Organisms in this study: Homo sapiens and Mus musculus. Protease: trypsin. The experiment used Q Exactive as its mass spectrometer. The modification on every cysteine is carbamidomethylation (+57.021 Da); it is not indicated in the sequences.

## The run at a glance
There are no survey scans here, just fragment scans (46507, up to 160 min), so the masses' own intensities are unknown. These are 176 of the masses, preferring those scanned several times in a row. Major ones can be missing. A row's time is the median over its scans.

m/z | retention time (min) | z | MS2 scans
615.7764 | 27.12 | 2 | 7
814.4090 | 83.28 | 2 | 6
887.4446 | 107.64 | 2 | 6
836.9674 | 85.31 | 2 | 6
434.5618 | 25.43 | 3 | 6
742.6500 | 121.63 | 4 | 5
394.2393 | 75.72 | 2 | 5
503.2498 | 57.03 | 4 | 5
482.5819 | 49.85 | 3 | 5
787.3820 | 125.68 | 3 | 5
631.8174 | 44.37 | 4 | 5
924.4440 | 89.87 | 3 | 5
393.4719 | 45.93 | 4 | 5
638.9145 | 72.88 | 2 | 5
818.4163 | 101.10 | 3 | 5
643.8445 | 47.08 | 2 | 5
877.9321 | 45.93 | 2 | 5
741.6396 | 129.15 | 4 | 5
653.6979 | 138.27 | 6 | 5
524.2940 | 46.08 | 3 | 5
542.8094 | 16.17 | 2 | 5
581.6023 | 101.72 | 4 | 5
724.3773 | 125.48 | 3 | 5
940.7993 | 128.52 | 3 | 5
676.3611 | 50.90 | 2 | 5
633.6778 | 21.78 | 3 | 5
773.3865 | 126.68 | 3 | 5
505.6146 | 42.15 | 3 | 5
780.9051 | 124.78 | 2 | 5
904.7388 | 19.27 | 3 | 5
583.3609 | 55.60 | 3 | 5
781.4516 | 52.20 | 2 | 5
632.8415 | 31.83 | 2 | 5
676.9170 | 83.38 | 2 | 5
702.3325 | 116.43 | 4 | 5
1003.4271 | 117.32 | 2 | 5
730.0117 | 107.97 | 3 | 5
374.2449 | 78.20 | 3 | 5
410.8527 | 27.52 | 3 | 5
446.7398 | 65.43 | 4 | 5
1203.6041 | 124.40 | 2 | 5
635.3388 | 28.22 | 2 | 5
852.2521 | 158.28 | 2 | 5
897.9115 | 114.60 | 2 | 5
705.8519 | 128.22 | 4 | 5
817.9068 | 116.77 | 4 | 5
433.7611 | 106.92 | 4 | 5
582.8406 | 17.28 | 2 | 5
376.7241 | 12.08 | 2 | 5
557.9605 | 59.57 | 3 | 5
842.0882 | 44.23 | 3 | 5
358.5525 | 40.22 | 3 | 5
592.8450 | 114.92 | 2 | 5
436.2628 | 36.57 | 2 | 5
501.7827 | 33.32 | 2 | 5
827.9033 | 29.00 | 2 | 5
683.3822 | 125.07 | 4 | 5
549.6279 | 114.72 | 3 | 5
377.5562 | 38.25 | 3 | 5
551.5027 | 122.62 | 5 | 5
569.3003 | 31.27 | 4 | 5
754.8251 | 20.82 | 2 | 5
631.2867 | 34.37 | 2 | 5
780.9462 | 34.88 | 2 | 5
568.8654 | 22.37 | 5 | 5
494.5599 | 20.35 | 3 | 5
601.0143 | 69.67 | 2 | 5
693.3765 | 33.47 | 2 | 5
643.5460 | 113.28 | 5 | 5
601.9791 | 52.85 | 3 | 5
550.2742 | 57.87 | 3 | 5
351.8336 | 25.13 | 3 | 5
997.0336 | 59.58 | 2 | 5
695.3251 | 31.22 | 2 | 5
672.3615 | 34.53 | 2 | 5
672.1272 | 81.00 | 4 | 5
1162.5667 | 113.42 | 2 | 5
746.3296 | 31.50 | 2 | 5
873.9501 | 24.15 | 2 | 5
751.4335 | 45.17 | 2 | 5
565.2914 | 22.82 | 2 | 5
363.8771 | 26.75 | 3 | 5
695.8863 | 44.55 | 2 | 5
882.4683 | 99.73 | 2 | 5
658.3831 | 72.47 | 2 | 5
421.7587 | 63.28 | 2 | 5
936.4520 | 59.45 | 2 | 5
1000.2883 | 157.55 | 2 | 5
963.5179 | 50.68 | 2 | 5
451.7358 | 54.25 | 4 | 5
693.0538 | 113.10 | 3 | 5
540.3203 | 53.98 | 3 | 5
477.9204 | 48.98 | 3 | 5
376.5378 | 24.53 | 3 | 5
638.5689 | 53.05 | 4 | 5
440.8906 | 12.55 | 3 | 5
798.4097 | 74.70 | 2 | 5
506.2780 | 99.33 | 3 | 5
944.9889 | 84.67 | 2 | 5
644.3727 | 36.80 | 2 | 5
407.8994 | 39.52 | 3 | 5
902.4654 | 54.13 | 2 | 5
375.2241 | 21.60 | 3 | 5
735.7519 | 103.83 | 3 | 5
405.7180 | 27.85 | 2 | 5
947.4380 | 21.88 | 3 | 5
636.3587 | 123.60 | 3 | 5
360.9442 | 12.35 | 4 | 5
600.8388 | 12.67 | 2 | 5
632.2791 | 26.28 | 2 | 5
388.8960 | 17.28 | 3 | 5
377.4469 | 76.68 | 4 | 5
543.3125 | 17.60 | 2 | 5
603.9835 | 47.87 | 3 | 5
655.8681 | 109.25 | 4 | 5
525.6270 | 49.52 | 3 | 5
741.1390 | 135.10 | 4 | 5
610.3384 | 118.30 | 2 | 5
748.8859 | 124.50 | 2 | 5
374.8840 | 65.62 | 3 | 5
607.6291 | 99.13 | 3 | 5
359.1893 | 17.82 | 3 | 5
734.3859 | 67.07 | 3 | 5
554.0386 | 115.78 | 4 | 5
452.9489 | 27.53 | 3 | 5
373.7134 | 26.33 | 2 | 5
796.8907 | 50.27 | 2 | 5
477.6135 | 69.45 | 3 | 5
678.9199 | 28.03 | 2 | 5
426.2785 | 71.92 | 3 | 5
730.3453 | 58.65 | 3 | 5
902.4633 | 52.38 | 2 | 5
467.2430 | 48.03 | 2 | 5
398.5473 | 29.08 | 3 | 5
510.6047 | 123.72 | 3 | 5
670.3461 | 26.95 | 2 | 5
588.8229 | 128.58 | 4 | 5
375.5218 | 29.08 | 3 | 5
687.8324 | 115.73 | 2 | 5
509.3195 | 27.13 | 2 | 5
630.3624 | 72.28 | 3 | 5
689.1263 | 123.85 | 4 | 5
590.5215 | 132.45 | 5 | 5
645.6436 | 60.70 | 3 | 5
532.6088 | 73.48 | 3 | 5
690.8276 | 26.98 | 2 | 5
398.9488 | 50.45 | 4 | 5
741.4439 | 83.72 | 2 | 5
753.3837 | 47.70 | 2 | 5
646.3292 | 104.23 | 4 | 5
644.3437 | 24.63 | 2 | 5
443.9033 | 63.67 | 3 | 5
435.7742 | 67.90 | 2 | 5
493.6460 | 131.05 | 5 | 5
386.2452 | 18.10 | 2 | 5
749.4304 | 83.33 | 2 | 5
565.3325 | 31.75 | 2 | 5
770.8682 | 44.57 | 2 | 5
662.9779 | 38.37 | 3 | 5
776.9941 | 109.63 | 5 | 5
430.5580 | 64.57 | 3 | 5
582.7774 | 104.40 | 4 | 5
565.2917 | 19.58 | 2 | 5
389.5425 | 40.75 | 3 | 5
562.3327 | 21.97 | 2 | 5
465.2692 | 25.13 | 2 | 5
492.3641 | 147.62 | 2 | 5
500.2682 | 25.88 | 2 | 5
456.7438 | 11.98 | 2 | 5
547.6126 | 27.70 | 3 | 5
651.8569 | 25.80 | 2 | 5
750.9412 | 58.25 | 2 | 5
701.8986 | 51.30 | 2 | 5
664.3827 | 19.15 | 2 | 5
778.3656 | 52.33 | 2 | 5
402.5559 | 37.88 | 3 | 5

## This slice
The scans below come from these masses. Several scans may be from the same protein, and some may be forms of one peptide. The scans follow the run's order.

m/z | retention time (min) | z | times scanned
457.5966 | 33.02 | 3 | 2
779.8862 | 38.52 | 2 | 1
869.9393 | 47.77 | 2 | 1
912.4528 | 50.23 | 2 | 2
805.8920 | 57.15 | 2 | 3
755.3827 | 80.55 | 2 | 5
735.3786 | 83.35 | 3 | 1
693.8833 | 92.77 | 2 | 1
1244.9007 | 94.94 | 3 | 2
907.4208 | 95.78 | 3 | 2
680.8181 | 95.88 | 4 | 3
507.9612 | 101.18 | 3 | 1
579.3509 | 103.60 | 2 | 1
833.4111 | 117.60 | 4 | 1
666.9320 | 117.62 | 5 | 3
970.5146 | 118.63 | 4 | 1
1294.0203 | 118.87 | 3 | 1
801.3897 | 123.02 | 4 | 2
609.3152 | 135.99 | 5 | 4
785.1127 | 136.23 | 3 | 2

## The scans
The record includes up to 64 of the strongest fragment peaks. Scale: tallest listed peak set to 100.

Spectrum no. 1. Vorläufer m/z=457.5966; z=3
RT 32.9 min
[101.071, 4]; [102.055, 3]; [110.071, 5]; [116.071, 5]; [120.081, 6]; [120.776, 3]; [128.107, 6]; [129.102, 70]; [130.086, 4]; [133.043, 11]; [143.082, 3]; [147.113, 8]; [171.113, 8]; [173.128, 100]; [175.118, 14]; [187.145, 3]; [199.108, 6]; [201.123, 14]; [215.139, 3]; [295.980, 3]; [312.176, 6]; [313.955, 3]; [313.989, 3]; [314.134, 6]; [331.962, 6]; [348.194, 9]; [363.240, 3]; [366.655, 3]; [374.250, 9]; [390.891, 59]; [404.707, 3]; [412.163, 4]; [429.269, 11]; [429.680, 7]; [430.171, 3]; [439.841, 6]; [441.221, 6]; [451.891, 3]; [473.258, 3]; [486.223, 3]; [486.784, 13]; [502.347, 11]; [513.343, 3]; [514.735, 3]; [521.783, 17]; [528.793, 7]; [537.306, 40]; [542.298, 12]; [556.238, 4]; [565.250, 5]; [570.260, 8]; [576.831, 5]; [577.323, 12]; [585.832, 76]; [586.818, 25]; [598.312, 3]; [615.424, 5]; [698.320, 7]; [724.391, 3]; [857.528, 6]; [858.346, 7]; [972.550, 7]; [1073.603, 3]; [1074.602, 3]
Assignment: SIPTDNQIKARK, 0.99
Protein: NAD(P)H dehydrogenase [quinone] 1 (NQO1, P15559)
Assigned peaks: imm. Q (101.071), y1-18 (129.102), y1-17 (130.086), y1 (147.113), int. PT-28 (171.113), a2 (173.128), int. PT (199.108), b2 (201.123), int. PTD (314.134), y3 (374.250), y10^3 (390.891), y7^2 (429.269), y8^2 (486.784), y4 (502.347), y9-17^2 (528.793), y9^2 (537.306), int. PTDNQ (556.238), y10-18^2 (576.831), y10-17^2 (577.323), y10^2 (585.832), y5 (615.424), y7 (857.528), y8 (972.550), y9 (1073.603), y9+i (1074.602)

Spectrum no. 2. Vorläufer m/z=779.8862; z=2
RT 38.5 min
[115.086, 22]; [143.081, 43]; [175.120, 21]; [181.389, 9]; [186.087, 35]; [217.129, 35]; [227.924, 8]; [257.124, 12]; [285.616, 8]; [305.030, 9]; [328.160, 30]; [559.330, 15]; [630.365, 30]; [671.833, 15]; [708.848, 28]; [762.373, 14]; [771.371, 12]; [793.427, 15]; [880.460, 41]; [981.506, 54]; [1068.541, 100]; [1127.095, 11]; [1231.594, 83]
Assignment: AAGQYSTSYAQQKR, 0.99
Protein: Isoform 2 of Dynamin-like GTPase OPA1, mitochondrial (OPA1, O60313-2) (or a close relative)
Assigned peaks: a2 (115.086), b2 (143.081), y1 (175.120), int. GQ (186.087), int. QQ (257.124), b4 (328.160), y4 (559.330), y5 (630.365), y12^2 (708.848), precursor-17^2 (771.371), y6 (793.427), y7 (880.460), y8 (981.506), y9 (1068.541), y10 (1231.594)

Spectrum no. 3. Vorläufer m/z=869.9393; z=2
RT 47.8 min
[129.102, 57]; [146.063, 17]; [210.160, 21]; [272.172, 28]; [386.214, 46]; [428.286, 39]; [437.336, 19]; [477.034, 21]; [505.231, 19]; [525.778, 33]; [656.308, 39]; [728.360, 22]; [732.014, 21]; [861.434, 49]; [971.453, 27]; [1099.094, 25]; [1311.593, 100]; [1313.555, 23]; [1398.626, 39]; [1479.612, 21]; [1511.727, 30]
Assignment: KVLSPQDQDVQDNPR, 0.99
Protein: 12S rRNA N(4)-cytidine methyltransferase METTL15 (METTL15, A6NJ78)
Assigned peaks: b2-18 (210.160), y2 (272.172), y3 (386.214), b4 (428.286), precursor-17^2 (861.434), y8 (971.453), y11 (1311.593), y12 (1398.626)

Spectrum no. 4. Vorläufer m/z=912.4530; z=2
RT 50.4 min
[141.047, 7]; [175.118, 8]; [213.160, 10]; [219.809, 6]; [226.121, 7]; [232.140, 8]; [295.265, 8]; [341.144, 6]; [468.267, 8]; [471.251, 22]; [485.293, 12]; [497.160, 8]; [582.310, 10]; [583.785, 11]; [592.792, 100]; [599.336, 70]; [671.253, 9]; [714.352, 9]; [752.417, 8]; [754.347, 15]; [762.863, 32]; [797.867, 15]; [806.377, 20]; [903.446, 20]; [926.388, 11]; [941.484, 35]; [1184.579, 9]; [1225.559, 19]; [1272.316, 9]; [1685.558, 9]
Assignment: VLSPQDQDVQDNPRGR, 0.99
Protein: 12S rRNA N(4)-cytidine methyltransferase METTL15 (METTL15, A6NJ78)
Assigned peaks: y1 (175.118), b2 (213.160), y2 (232.140), int. PQD (341.144), y4-17 (468.267), y8^2 (471.251), y4 (485.293), y5-17 (582.310), y10-18^2 (583.785), y10^2 (592.792), y5 (599.336), y6 (714.352), y13-17^2 (754.347), y13^2 (762.863), y14-17^2 (797.867), y14^2 (806.377), precursor-18^2 (903.446), y8 (941.484), y10 (1184.579), b11 (1225.559)

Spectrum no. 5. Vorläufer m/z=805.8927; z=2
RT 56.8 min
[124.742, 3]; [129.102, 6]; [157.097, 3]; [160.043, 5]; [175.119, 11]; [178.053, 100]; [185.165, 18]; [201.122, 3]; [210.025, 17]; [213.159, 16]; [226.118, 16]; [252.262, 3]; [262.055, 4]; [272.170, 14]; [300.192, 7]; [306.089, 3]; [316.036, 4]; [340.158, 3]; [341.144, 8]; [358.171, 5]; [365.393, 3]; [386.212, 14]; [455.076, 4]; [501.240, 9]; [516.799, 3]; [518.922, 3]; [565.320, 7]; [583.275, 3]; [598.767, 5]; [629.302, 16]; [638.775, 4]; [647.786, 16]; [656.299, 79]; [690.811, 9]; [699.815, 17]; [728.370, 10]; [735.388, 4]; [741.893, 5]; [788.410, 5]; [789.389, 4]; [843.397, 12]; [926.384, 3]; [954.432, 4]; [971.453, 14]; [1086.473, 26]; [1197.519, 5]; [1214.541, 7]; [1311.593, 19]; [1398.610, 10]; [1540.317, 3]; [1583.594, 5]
Relative to scan 3, this peptide measures about 128.09 Da lighter. The peaks in common include that scan's y2, y3, y8, y11 and y12. Moved by the same mass: scan 3's b4 to 300.192 (b3 here).
Assignment: VLSPQDQDVQDNPR, 0.99
Protein: 12S rRNA N(4)-cytidine methyltransferase METTL15 (METTL15, A6NJ78)
Assigned peaks: y1 (175.119), a2 (185.165), int. LS (201.122), b2 (213.159), int. PQ (226.118), y2 (272.170), b3 (300.192), int. PQD (341.144), y3 (386.212), y4 (501.240), y10-18^2 (598.767), y5 (629.302), y11-17^2 (647.786), y11^2 (656.299), y12-18^2 (690.811), y12^2 (699.815), y6 (728.370), y7 (843.397), y8-17 (954.432), y8 (971.453), y9 (1086.473), y10-17 (1197.519), y10 (1214.541), y11 (1311.593), y12 (1398.610)

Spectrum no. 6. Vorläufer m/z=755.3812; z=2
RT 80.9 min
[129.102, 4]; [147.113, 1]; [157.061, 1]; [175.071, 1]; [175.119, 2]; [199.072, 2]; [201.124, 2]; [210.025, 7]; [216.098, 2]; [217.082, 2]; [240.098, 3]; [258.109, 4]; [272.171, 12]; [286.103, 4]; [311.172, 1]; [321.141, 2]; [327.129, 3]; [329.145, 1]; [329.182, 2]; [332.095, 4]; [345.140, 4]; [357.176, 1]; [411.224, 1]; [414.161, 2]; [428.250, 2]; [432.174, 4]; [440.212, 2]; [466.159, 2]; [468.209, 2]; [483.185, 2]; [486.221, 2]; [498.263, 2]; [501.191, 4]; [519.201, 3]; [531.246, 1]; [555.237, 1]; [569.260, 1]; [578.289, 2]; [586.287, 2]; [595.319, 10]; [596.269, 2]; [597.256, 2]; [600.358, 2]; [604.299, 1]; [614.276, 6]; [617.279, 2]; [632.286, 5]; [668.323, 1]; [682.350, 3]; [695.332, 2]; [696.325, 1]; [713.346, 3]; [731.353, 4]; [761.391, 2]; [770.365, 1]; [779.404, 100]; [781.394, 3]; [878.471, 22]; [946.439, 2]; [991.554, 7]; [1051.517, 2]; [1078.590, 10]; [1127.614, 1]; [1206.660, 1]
Assignment: SSEQSLVPSPPEPR, 0.99
Protein: Evolutionarily conserved signaling intermediate in Toll pathway, mitochondrial (ECSIT, Q9BQ95)
Assigned peaks: b2-18 (157.061), b2 (175.071), y1 (175.119), int. SE-18 (199.072), int. SL (201.124), int. QS (216.098), int. SE (217.082), int. EQ-18 (240.098), int. EQ (258.109), y2 (272.171), b3-18 (286.103), int. QSL-18 (311.172), int. SEQ-18 (327.129), int. QSL (329.182), int. SEQ (345.140), b4-18 (414.161), int. QSLV (428.250), b4 (432.174), y4 (498.263), b5-18 (501.191), b5 (519.201), y5-17 (578.289), y5 (595.319), b6-18 (614.276), b6 (632.286), y6 (682.350), b7-18 (713.346), b7 (731.353), y7-18 (761.391), y7 (779.404), y8 (878.471), y9 (991.554), y10 (1078.590), y11 (1206.660)

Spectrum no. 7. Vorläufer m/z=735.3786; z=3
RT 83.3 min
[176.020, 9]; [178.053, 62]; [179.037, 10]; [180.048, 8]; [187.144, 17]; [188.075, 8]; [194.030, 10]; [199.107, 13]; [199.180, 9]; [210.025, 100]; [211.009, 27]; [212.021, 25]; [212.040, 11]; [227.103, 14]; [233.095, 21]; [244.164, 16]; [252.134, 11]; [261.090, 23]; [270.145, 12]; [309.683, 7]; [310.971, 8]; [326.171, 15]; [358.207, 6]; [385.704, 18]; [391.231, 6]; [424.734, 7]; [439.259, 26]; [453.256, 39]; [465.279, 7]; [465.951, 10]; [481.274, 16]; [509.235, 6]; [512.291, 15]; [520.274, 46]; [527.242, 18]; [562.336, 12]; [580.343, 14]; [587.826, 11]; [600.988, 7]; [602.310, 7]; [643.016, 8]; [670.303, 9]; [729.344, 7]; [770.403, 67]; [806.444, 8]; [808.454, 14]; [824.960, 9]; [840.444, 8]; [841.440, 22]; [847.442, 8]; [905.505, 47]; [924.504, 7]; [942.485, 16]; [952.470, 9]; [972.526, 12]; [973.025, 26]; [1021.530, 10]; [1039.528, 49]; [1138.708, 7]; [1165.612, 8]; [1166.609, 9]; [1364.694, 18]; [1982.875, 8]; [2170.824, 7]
Assignment: MEPPASKVPEVPTAPATDAAPK, 0.90
Protein: Septin-9 (SEPTIN9, Q9UHD8)
Assigned peaks: a2 (233.095), y2 (244.164), int. PTA-18 (252.134), b2 (261.090), int. PTA (270.145), int. VPE (326.171), y8^2 (385.704), int. PPASK (481.274), y11^2 (520.274), int. PATDAA (527.242), int. PPASKV (580.343), y6 (602.310), y8 (770.403), y9 (841.440), y10 (942.485), y20^2 (972.526), y20^2+i (973.025), y11-18 (1021.530), y11 (1039.528), b11 (1165.612), b11+i (1166.609), y14 (1364.694)

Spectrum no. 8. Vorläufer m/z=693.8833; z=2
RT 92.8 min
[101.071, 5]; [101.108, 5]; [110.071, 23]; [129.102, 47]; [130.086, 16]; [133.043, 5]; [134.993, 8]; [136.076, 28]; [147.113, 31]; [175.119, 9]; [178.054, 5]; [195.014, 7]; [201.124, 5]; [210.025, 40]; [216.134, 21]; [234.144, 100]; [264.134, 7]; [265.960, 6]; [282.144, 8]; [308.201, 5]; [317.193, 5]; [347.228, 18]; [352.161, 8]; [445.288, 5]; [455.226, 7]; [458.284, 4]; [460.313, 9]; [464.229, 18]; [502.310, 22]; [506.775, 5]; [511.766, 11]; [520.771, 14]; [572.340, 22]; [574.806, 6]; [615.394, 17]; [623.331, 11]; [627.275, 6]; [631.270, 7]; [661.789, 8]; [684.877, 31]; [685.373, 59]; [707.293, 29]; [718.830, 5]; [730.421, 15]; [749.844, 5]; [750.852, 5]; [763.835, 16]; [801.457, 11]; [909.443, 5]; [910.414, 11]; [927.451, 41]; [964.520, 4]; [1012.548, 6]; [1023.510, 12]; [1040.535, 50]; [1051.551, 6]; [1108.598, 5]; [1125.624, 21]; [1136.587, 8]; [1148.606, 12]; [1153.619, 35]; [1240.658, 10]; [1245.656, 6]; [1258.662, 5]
Assignment: QDLDRGLELISK, 0.99
Protein: Mitochondrial import receptor subunit TOM70 (TOMM70, O94826)
Assigned peaks: a1 (101.071), imm. K (101.108), y1-18 (129.102), y1-17 (130.086), y1 (147.113), int. IS (201.124), y2-18 (216.134), y2 (234.144), y3 (347.228), b8-18^2 (455.226), y8^2 (458.284), y4 (460.313), b8^2 (464.229), b9-18^2 (511.766), b9^2 (520.771), y10^2 (572.340), precursor-18^2 (684.877), precursor-17^2 (685.373), b8-18 (909.443), b8 (927.451), b9-17 (1023.510), b9 (1040.535), a10 (1125.624), b10-17 (1136.587), b10 (1153.619), b11 (1240.658)

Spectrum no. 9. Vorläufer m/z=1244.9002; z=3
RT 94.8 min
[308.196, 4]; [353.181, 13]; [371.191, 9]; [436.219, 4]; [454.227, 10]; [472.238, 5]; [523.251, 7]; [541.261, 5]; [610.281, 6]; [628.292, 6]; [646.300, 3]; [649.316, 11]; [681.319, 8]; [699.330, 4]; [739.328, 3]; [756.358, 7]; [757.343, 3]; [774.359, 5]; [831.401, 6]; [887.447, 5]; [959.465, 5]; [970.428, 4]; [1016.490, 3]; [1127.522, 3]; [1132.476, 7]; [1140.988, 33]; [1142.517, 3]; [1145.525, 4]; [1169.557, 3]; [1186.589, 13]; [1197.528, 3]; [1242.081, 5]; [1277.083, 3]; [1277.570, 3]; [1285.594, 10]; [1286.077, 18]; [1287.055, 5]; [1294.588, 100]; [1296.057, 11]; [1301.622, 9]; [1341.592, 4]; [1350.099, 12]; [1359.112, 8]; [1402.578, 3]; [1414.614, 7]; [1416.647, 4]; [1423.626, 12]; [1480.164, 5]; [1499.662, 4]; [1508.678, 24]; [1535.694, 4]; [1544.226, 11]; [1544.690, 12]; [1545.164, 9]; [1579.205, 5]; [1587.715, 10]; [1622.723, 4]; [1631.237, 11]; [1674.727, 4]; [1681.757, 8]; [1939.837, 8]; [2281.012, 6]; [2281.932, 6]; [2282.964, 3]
Assignment: ELQTSSAGLEEPPLPEDHQEEDDNLQRQQQGQS, 0.99
Protein: Evolutionarily conserved signaling intermediate in Toll pathway, mitochondrial (ECSIT, Q9BQ95)
Assigned peaks: int. PPL (308.196), b3-18 (353.181), b3 (371.191), b4-18 (454.227), b4 (472.238), b5-18 (541.261), b6-18 (628.292), b6 (646.300), int. PPLPED (649.316), b7-18 (699.330), b8-18 (756.358), b8-17 (757.343), b8 (774.359), y7 (831.401), b9 (887.447), y8 (959.465), y16^2 (970.428), b10 (1016.490), b11-18 (1127.522), y19-17^2 (1132.476), y19^2 (1140.988), b11 (1145.525), y10-17 (1169.557), y10 (1186.589), y20^2 (1197.528), y22-18^2 (1285.594), y22-17^2 (1286.077), y22^2 (1294.588), y11 (1301.622), y23-18^2 (1350.099), y23^2 (1359.112), y24-18^2 (1414.614), y12 (1416.647), y24^2 (1423.626), y25^2 (1480.164), y26-18^2 (1499.662), y26^2 (1508.678), y27-17^2 (1535.694), y28-17^2 (1579.205), y28^2 (1587.715), y29-17^2 (1622.723), y29^2 (1631.237), y14 (1674.727), y30^2 (1681.757), y16 (1939.837)

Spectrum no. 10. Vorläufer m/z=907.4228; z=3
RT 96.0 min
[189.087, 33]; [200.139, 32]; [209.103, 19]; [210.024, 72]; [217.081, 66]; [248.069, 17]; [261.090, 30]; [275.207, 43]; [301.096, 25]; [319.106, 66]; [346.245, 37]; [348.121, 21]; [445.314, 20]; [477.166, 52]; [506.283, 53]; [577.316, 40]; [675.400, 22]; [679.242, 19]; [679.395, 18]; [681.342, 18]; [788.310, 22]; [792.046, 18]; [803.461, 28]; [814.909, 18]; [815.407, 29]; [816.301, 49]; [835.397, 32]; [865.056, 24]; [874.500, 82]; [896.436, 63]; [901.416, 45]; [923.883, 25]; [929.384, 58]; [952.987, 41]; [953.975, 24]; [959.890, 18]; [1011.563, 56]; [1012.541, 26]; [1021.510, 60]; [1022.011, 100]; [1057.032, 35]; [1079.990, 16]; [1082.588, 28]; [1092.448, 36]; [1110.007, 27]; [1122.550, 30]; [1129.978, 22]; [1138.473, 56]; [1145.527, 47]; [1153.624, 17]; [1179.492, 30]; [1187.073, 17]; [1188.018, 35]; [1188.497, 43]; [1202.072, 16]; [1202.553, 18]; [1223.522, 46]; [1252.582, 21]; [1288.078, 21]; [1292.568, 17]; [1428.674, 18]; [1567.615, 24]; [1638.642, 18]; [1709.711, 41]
Assignment: SEMEMAHLYSLCDAAHAQTEVAKK, 0.99
Protein: Mitochondrial import receptor subunit TOM70 (TOMM70, O94826)
Assigned peaks: a2 (189.087), int. AK (200.139), int. AH (209.103), b2 (217.081), int. EM (261.090), y2 (275.207), y3 (346.245), b3 (348.121), y4 (445.314), b4 (477.166), y9^2 (506.283), y11^2 (577.316), y6 (675.400), b6 (679.242), a7 (788.310), y7 (803.461), y15^2 (814.909), y15^2+i (815.407), b7 (816.301), y22^3 (835.397), y8 (874.500), y16^2 (896.436), precursor-18^3 (901.416), b16^2 (923.883), b8 (929.384), y17^2 (952.987), y9 (1011.563), y18^2 (1021.510), y18^2+i (1022.011), y19^2 (1057.032), y10 (1082.588), b9 (1092.448), y20^2 (1122.550), b20-17^2 (1129.978), b20^2 (1138.473), y11 (1153.624), b10 (1179.492), y21^2 (1187.073), b21^2 (1188.018), b22^2 (1223.522), y22^2 (1252.582), b11 (1292.568), y13 (1428.674), b13 (1567.615), b14 (1638.642), b15 (1709.711)

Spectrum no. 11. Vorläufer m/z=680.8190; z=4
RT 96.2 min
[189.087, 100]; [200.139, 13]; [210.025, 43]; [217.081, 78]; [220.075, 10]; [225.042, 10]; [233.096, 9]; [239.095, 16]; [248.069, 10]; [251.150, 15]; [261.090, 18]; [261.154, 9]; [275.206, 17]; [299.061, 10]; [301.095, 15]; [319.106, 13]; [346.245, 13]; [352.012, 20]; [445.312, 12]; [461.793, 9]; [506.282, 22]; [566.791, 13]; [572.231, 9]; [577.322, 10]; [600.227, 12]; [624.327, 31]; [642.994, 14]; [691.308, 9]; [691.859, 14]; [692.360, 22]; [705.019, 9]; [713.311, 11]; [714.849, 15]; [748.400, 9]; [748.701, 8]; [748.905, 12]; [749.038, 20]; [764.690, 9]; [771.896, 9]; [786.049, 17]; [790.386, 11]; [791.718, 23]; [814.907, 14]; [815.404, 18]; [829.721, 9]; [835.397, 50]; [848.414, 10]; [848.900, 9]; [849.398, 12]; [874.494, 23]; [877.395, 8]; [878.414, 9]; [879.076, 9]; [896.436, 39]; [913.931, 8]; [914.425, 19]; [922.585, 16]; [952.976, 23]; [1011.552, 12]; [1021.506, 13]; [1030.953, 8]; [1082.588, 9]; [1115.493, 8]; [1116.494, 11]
Same neutral mass as scan 10, at another charge and at about the same time. Shared peaks include scan 10's y9^2, y10, y11^2, y15^2, y16^2, y17^2, y18^2 and y22^3.
Assignment: SEMEMAHLYSLCDAAHAQTEVAKK, 0.99
Protein: Mitochondrial import receptor subunit TOM70 (TOMM70, O94826)
Assigned peaks: a2 (189.087), int. AK (200.139), b2 (217.081), int. EM-28 (233.096), int. HL (251.150), int. EM (261.090), y2 (275.206), y3 (346.245), y4 (445.312), y9^2 (506.282), y11^2 (577.322), y19^3 (705.019), y13^2 (714.849), y20^3 (748.701), y20^3+i (749.038), y21^3 (791.718), y15^2 (814.907), y15^2+i (815.404), y22^3 (835.397), y8 (874.494), y23^3 (878.414), y16^2 (896.436), y17^2 (952.976), y9 (1011.552), y18^2 (1021.506), y10 (1082.588)

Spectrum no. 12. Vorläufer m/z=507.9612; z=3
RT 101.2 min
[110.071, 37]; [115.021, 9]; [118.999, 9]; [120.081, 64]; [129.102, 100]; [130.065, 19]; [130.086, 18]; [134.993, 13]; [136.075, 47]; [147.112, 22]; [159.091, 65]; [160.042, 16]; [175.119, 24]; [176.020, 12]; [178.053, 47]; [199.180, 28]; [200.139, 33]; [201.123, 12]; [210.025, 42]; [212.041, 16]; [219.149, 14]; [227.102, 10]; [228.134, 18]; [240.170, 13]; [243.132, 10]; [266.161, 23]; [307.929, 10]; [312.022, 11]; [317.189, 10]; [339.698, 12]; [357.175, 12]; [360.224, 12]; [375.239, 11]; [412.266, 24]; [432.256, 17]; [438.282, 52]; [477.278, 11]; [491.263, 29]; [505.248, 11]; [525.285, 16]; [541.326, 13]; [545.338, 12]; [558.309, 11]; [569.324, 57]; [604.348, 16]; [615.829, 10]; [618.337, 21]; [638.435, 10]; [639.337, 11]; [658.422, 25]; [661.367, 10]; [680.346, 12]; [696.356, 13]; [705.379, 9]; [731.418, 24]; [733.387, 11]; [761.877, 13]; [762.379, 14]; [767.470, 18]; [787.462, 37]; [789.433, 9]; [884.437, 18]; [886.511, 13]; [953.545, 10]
Assignment: RAPLMWELIHKK, 0.99
Protein: 12S rRNA N(4)-cytidine methyltransferase METTL15 (METTL15, A6NJ78)
Assigned peaks: imm. H (110.071), y1-18 (129.102), y1-17 (130.086), y1 (147.112), imm. W (159.091), y6-18^2 (375.239), y3 (412.266), b4 (438.282), y7^2 (477.278), a5 (541.326), b5 (569.324), b10-17^2 (615.829), y5 (638.435), y6 (767.470), b7 (884.437), y7 (953.545)
Likely interfering peptide: NLELLSVAR (2+), giving y1 (175.119), b2 (228.134), b3 (357.175), y4 (432.256), y5 (545.338), y6 (658.422), y7 (787.462)

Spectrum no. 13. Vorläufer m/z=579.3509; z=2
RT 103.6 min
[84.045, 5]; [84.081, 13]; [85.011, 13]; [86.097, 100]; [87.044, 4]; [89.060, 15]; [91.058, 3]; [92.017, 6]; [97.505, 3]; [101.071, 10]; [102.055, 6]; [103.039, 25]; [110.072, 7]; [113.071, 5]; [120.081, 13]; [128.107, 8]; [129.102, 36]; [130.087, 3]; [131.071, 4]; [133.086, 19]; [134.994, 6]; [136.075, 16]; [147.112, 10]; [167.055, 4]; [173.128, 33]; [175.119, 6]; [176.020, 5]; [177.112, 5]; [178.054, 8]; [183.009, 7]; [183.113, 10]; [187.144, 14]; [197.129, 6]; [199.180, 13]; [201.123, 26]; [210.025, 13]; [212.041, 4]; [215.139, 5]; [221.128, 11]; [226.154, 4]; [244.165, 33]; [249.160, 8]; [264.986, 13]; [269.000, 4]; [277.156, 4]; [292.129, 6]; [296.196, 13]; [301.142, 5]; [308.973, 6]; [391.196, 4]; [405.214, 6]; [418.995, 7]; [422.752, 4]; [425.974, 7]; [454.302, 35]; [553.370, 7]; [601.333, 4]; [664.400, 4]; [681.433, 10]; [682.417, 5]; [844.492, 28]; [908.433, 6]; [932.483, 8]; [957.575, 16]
Assignment: VTIYQVPLPK, 0.99
Protein: Evolutionarily conserved signaling intermediate in Toll pathway, mitochondrial (ECSIT, Q9BQ95)
Assigned peaks: imm. Q-17 (84.045), imm. K-17 (84.081), imm. L/I (86.097), imm. Q (101.071), y1-18 (129.102), y1-17 (130.087), imm. Y (136.075), y1 (147.112), a2 (173.128), b2-18 (183.113), int. TI-28 (187.144), int. VP (197.129), b2 (201.123), int. TI (215.139), y2-18 (226.154), y2 (244.165), int. IY-28 (249.160), int. IY (277.156), int. YQ (292.129), b3-18 (296.196), int. YQV (391.196), int. IYQ (405.214), y7^2 (422.752), y4 (454.302), y5 (553.370), y6-17 (664.400), y6 (681.433), y7 (844.492), y8 (957.575)

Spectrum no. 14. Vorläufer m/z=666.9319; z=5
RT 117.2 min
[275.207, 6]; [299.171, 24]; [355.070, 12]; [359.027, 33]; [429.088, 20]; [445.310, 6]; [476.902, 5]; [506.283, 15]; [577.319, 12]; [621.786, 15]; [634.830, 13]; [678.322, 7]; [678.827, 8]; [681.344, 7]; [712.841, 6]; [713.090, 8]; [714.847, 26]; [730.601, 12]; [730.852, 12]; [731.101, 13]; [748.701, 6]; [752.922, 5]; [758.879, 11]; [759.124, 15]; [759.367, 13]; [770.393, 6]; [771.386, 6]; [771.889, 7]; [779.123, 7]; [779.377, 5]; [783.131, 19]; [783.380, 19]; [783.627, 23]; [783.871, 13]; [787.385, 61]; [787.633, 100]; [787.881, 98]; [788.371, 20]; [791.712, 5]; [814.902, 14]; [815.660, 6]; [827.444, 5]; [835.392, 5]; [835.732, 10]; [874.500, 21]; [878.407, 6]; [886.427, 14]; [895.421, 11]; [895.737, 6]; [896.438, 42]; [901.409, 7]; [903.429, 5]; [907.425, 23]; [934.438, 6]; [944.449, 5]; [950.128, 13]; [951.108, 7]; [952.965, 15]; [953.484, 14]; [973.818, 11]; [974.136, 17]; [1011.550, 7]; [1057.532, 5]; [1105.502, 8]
Against scan 11, this peptide measures about 610.38 Da heavier. Shared peaks include scan 11's y13^2, y15^2, y16^2, y17^2, y20^3, y21^3, y22^3 and y23^3.
Assignment: AINLAKSEMEMAHLYSLCDAAHAQTEVAKK, 0.99
Protein: Mitochondrial import receptor subunit TOM70 (TOMM70, O94826)
Assigned peaks: y2 (275.207), b3 (299.171), y4 (445.310), y13^3 (476.902), y9^2 (506.283), y11^2 (577.319), y12^2 (634.830), y18^3 (681.344), y13^2 (714.847), y20^3 (748.701), b14^2 (770.393), y14^2 (771.386), y14^2+i (771.889), y21^3 (791.712), y15^2 (814.902), y22^3 (835.392), y22^3+i (835.732), y8 (874.500), y23^3 (878.407), b16-18^2 (886.427), b16^2 (895.421), y16^2 (896.438), y24^3 (907.425), y17-17^2 (944.449), y25^3 (950.128), y17^2 (952.965), y9 (1011.550)

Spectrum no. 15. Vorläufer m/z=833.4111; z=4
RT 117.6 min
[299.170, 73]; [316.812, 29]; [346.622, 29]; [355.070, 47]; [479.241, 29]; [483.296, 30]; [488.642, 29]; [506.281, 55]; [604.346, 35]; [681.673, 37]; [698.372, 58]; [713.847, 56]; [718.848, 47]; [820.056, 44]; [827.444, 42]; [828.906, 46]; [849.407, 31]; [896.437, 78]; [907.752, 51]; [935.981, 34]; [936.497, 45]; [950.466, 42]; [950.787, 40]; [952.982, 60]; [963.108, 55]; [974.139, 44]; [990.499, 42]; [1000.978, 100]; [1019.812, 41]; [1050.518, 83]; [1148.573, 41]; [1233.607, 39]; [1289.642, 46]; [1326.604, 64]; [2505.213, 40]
Same neutral mass as scan 14, at another charge and at about the same time. Shared peaks include scan 14's b3, y9^2, y16^2 and y17^2.
Assignment: AINLAKSEMEMAHLYSLCDAAHAQTEVAKK, 0.60
Protein: Mitochondrial import receptor subunit TOM70 (TOMM70, O94826), if the peptide is right
Assigned peaks: b3 (299.170), b5 (483.296), y9^2 (506.281), b13^2 (713.847), precursor-18^4 (828.906), y16^2 (896.437), y17^2 (952.982), b12 (1289.642)

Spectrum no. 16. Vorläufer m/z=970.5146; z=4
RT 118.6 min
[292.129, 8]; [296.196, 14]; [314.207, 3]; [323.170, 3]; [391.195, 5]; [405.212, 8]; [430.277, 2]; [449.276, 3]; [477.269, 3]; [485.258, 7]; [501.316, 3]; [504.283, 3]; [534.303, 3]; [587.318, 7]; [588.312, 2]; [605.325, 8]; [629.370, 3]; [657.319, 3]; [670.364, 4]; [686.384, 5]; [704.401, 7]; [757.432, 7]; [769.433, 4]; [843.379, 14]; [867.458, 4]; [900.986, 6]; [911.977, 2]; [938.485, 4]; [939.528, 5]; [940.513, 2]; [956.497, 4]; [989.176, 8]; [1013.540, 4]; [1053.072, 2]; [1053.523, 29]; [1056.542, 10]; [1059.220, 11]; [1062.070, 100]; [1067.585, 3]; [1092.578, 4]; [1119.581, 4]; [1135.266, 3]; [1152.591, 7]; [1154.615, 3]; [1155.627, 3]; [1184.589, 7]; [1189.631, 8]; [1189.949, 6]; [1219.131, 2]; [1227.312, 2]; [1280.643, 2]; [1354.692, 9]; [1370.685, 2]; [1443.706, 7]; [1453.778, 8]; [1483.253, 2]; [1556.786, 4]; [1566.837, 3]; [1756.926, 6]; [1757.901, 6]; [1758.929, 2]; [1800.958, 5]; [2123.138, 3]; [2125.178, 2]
Assignment: VTIYQVPLPKDSTGAADPPQPHIVGIQSPDQQAALAR, 0.99
Protein: Evolutionarily conserved signaling intermediate in Toll pathway, mitochondrial (ECSIT, Q9BQ95)
Assigned peaks: int. YQ (292.129), b3-18 (296.196), b3 (314.207), int. PPQ (323.170), int. YQV (391.195), int. IYQ (405.212), y4 (430.277), a4 (449.276), b4 (477.269), y9^2 (485.258), y5 (501.316), int. IYQV (504.283), b5-18 (587.318), b5-17 (588.312), b5 (605.325), y6 (629.370), int. PPQPHI (670.364), b6-18 (686.384), b6 (704.401), y7 (757.432), y17^2 (900.986), y18-17^2 (956.497), y29^3 (989.176), y19^2 (1013.540), y20-18^2 (1053.072), y10 (1056.542), y31^3 (1059.220), y20^2 (1062.070), y21^2 (1119.581), y11 (1184.589), y24^2 (1219.131), y12-17 (1280.643), y13 (1354.692), y27^2 (1370.685), y14 (1453.778), y29^2 (1483.253), y15 (1566.837), b17 (1756.926), y17 (1800.958), y20 (2123.138)

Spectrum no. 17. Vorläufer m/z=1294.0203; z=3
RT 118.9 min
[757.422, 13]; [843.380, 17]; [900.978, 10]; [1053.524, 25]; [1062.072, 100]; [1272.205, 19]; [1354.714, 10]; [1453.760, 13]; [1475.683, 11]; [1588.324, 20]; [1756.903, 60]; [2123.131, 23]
Assignment: VTIYQVPLPKDSTGAADPPQPHIVGIQSPDQQAALAR with an M+1 precursor, 0.60
Protein: Evolutionarily conserved signaling intermediate in Toll pathway, mitochondrial (ECSIT, Q9BQ95), if the peptide is right
Assigned peaks: y7 (757.422), y17^2 (900.978), y20^2 (1062.072), y13 (1354.714), y14 (1453.760), y31^2 (1588.324), b17 (1756.903), y20 (2123.131)

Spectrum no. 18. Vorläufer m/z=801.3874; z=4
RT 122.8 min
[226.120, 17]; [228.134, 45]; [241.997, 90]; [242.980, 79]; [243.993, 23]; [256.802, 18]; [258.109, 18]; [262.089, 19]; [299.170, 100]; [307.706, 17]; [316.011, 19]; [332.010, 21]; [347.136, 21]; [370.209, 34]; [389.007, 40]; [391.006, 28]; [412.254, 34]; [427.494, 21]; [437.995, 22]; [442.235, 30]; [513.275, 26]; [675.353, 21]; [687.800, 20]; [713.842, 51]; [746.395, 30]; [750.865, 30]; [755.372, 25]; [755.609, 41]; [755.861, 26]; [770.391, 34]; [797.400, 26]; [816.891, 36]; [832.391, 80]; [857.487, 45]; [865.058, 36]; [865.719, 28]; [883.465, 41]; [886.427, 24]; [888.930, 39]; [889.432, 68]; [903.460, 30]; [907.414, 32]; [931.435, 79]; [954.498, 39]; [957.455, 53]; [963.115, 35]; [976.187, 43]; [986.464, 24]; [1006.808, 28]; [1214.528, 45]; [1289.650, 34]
Compared with scan 14, the neutral mass is about 128.10 Da lighter. Shared peaks include that scan's b3 and b14^2. Moved by the same mass, divided by the ion's charge: scan 14's y8 to 746.395 (y7 here), y9 to 883.465 (y8 here), y9^2 to 442.235 (y8^2 here), y11^2 to 513.275 (y10^2 here), y15^2 to 750.865 (y14^2 here).
Assignment: AINLAKSEMEMAHLYSLCDAAHAQTEVAK, 0.90
Protein: Mitochondrial import receptor subunit TOM70 (TOMM70, O94826)
Assigned peaks: int. DAA (258.109), b3 (299.170), b4 (412.254), y8^2 (442.235), y10^2 (513.275), b13^2 (713.842), y7 (746.395), y14^2 (750.865), b14^2 (770.391), y15^2 (832.391), y8 (883.465), b16-18^2 (886.427), y16^2 (888.930), y16^2+i (889.432), y24^3 (907.414), y9 (954.498), y17^2 (957.455), y27^3 (1006.808)

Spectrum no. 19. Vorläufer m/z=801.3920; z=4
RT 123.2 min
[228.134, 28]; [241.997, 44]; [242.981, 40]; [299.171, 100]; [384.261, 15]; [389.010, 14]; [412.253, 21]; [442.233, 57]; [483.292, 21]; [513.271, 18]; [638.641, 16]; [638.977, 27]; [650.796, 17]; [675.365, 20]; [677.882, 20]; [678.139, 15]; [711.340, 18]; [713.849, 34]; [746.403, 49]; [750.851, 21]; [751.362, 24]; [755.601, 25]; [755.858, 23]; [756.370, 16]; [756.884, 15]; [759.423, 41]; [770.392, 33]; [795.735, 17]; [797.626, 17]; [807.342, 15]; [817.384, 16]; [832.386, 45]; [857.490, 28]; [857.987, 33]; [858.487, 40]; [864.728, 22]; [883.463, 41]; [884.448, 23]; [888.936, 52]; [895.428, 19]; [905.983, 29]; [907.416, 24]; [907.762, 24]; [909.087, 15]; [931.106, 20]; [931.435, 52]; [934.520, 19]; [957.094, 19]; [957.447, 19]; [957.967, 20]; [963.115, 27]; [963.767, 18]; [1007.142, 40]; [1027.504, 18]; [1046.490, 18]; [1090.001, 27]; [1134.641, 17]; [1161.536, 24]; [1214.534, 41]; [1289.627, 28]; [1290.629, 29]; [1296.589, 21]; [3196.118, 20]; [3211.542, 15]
Same precursor as scan 18 and at about the same time. The peaks in common include that scan's y8, y8^2, y10^2, y14^2, y15^2, y16^2, y17^2 and y24^3.
Assignment: AINLAKSEMEMAHLYSLCDAAHAQTEVAK, 0.99
Protein: Mitochondrial import receptor subunit TOM70 (TOMM70, O94826)
Assigned peaks: int. IN (228.134), b3 (299.171), a4 (384.261), b4 (412.253), y8^2 (442.233), b5 (483.292), y10^2 (513.271), y17^3 (638.641), y17^3+i (638.977), y12^2 (650.796), y6 (675.365), b13^2 (713.849), y7 (746.403), y14^2 (750.851), b14^2 (770.392), y15^2 (832.386), y23^3 (864.728), y8 (883.463), y16^2 (888.936), b16^2 (895.428), y24^3 (907.416), y25^3 (931.106), y25^3+i (931.435), y17^2 (957.447), b12 (1289.627), b12+i (1290.629), y23^2 (1296.589)

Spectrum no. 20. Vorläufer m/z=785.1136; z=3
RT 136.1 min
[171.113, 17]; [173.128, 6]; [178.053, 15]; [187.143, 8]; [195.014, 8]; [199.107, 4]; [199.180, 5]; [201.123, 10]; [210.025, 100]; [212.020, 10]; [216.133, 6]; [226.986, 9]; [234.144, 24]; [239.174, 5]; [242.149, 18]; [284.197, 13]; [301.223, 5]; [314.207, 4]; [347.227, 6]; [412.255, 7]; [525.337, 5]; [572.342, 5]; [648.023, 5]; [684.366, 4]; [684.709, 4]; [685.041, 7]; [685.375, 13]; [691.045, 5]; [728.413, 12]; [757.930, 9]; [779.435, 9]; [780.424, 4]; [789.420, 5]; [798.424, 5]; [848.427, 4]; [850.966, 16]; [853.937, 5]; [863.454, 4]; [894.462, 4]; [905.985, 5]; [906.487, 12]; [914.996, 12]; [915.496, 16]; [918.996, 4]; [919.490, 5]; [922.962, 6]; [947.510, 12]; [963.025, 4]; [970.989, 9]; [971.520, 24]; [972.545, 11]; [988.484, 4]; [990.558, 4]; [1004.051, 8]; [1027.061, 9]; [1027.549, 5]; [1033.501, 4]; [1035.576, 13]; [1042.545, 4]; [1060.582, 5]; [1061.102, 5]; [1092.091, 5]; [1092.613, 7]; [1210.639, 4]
Relative to scan 8, this peptide measures about 966.57 Da heavier. Shared peaks include scan 8's y2, y3 and y10^2. Shifted by that mass, divided by the ion's charge: scan 8's b8^2 to 947.510 (b16^2 here), b9^2 to 1004.051 (b17^2 here).
Assignment: GLLQLQWKQDLDRGLELISK, 0.99
Protein: Mitochondrial import receptor subunit TOM70 (TOMM70, O94826)
Assigned peaks: b2 (171.113), y2-18 (216.133), y2 (234.144), b3 (284.197), int. LIS (314.207), y3 (347.227), b4 (412.255), b5 (525.337), y10^2 (572.342), y12-17^2 (685.375), y18^3 (728.413), y13^2 (757.930), precursor-17^3 (779.435), b13-17^2 (789.420), y14^2 (850.966), y15-18^2 (905.985), y15-17^2 (906.487), y15^2 (914.996), y15^2+i (915.496), b16^2 (947.510), y16-17^2 (963.025), b17^2 (1004.051), y17-17^2 (1027.061), y17^2 (1035.576), b18^2 (1060.582), b10 (1210.639)

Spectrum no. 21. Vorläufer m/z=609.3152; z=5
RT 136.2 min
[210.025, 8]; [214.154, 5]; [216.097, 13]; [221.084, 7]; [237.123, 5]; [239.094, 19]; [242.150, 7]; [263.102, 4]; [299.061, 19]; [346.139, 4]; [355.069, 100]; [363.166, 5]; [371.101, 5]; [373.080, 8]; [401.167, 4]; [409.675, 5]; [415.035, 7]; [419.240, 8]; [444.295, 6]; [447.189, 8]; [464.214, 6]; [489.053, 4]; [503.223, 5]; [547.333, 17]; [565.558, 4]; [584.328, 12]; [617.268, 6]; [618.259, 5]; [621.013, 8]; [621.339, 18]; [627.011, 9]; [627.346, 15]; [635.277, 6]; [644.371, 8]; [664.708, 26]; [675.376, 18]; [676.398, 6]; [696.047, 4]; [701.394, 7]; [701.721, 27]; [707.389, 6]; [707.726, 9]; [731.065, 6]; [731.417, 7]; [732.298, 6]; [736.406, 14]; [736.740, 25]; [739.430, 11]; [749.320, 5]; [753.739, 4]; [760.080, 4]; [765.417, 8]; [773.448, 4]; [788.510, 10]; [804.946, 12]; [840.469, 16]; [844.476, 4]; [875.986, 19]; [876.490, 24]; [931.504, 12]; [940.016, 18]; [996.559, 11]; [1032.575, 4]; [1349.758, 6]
Assignment: QAYTGNNSSQIQAAMKGFEEVIKKFPR, 0.99
Protein: Mitochondrial import receptor subunit TOM70 (TOMM70, O94826)
Assigned peaks: int. QI-28 (214.154), int. SQ (216.097), int. QI (242.150), b3-17 (346.139), b3 (363.166), y3 (419.240), y7^2 (444.295), b4-17 (447.189), b4 (464.214), b5-18 (503.223), y4 (547.333), y15^3 (584.328), b6-18 (617.268), y16^3 (627.011), y16^3+i (627.346), b6 (635.277), y17^3 (664.708), y11^2 (675.376), y18^3 (707.389), y18^3+i (707.726), b7-17 (732.298), y19^3 (736.406), y19^3+i (736.740), y12^2 (739.430), b7 (749.320), y20^3 (765.417), y6 (788.510), y13^2 (804.946), y14^2 (840.469), y15^2 (875.986), y15^2+i (876.490), y16-17^2 (931.504), y16^2 (940.016), y17^2 (996.559), y11 (1349.758)

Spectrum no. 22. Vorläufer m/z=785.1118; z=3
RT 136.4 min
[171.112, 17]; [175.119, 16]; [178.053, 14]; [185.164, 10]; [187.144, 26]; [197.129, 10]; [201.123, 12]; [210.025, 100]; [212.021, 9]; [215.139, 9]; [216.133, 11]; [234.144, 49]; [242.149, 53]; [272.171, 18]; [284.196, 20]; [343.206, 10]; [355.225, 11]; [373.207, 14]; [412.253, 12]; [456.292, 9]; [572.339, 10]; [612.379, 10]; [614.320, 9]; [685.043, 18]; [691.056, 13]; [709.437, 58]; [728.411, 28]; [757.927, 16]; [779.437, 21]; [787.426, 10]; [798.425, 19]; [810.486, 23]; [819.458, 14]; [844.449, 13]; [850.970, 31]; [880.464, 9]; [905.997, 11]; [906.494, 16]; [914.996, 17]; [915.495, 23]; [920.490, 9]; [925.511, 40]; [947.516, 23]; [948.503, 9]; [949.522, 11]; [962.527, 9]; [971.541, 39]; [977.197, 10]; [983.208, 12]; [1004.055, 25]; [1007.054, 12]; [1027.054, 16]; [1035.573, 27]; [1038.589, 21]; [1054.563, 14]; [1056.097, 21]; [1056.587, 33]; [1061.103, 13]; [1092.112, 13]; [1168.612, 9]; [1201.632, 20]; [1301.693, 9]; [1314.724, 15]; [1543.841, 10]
Same precursor as scan 20 and at about the same time. Shared peaks include scan 20's b17^2, y2, y10^2, y13^2, y14^2, y15^2, y17^2 and y18^3.
Assignment: GLLQLQWKQDLDRGLELISK, 0.99
Protein: Mitochondrial import receptor subunit TOM70 (TOMM70, O94826)
Assigned peaks: b2 (171.112), y2-18 (216.133), y2 (234.144), b3 (284.196), y6-17^2 (343.206), b4 (412.253), y10^2 (572.339), y18^3 (728.411), y13^2 (757.927), precursor-17^3 (779.437), y14^2 (850.970), y15-18^2 (905.997), y15-17^2 (906.494), y15^2 (914.996), y15^2+i (915.495), b16^2 (947.516), y16-18^2 (962.527), y16^2 (971.541), b17^2 (1004.055), y17-17^2 (1027.054), y17^2 (1035.573), y18^2 (1092.112)

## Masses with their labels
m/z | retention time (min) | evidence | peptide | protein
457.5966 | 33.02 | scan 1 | SIPTDNQIKARK | NQO1
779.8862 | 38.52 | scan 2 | AAGQYSTSYAQQKR | OPA1 (or a close relative)
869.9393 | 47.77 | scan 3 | KVLSPQDQDVQDNPR | METTL15
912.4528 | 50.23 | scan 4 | VLSPQDQDVQDNPRGR | METTL15
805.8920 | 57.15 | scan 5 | VLSPQDQDVQDNPR | METTL15
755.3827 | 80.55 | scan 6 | SSEQSLVPSPPEPR | ECSIT
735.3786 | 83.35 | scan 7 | MEPPASKVPEVPTAPATDAAPK | SEPTIN9
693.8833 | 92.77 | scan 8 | QDLDRGLELISK | TOMM70
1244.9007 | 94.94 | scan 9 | ELQTSSAGLEEPPLPEDHQEEDDNLQRQQQGQS | ECSIT
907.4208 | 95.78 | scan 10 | SEMEMAHLYSLCDAAHAQTEVAKK | TOMM70
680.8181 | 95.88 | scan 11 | SEMEMAHLYSLCDAAHAQTEVAKK | TOMM70
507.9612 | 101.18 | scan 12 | RAPLMWELIHKK | METTL15
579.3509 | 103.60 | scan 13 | VTIYQVPLPK | ECSIT
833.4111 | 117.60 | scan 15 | AINLAKSEMEMAHLYSLCDAAHAQTEVAKK (uncertain) | TOMM70, if the peptide is right
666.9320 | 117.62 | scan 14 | AINLAKSEMEMAHLYSLCDAAHAQTEVAKK | TOMM70
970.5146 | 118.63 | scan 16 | VTIYQVPLPKDSTGAADPPQPHIVGIQSPDQQAALAR | ECSIT
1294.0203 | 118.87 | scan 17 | VTIYQVPLPKDSTGAADPPQPHIVGIQSPDQQAALAR with an M+1 precursor (uncertain) | ECSIT, if the peptide is right
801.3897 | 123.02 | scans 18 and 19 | AINLAKSEMEMAHLYSLCDAAHAQTEVAK | TOMM70
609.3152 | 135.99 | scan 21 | QAYTGNNSSQIQAAMKGFEEVIKKFPR | TOMM70
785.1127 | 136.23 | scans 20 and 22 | GLLQLQWKQDLDRGLELISK | TOMM70

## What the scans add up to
- Scans 3, 4, 5 and 12: 4 peptides of 12S rRNA N(4)-cytidine methyltransferase METTL15 (METTL15, A6NJ78). These scans cover residues 370-397 of its 407 residues.
- Scans 6, 9, 13 and 16: 4 peptides of Evolutionarily conserved signaling intermediate in Toll pathway, mitochondrial (ECSIT, Q9BQ95). These scans cover residues 49-62, 242-278 and 399-431 of its 431 residues. Scan 17 may belong here too.
- Scans 8, 10, 11, 14, 18, 19, 20, 21 and 22: 6 peptides of Mitochondrial import receptor subunit TOM70 (TOMM70, O94826). These scans cover residues 448-474, 517-536 and 571-600 of its 608 residues. Scan 15 may belong here too.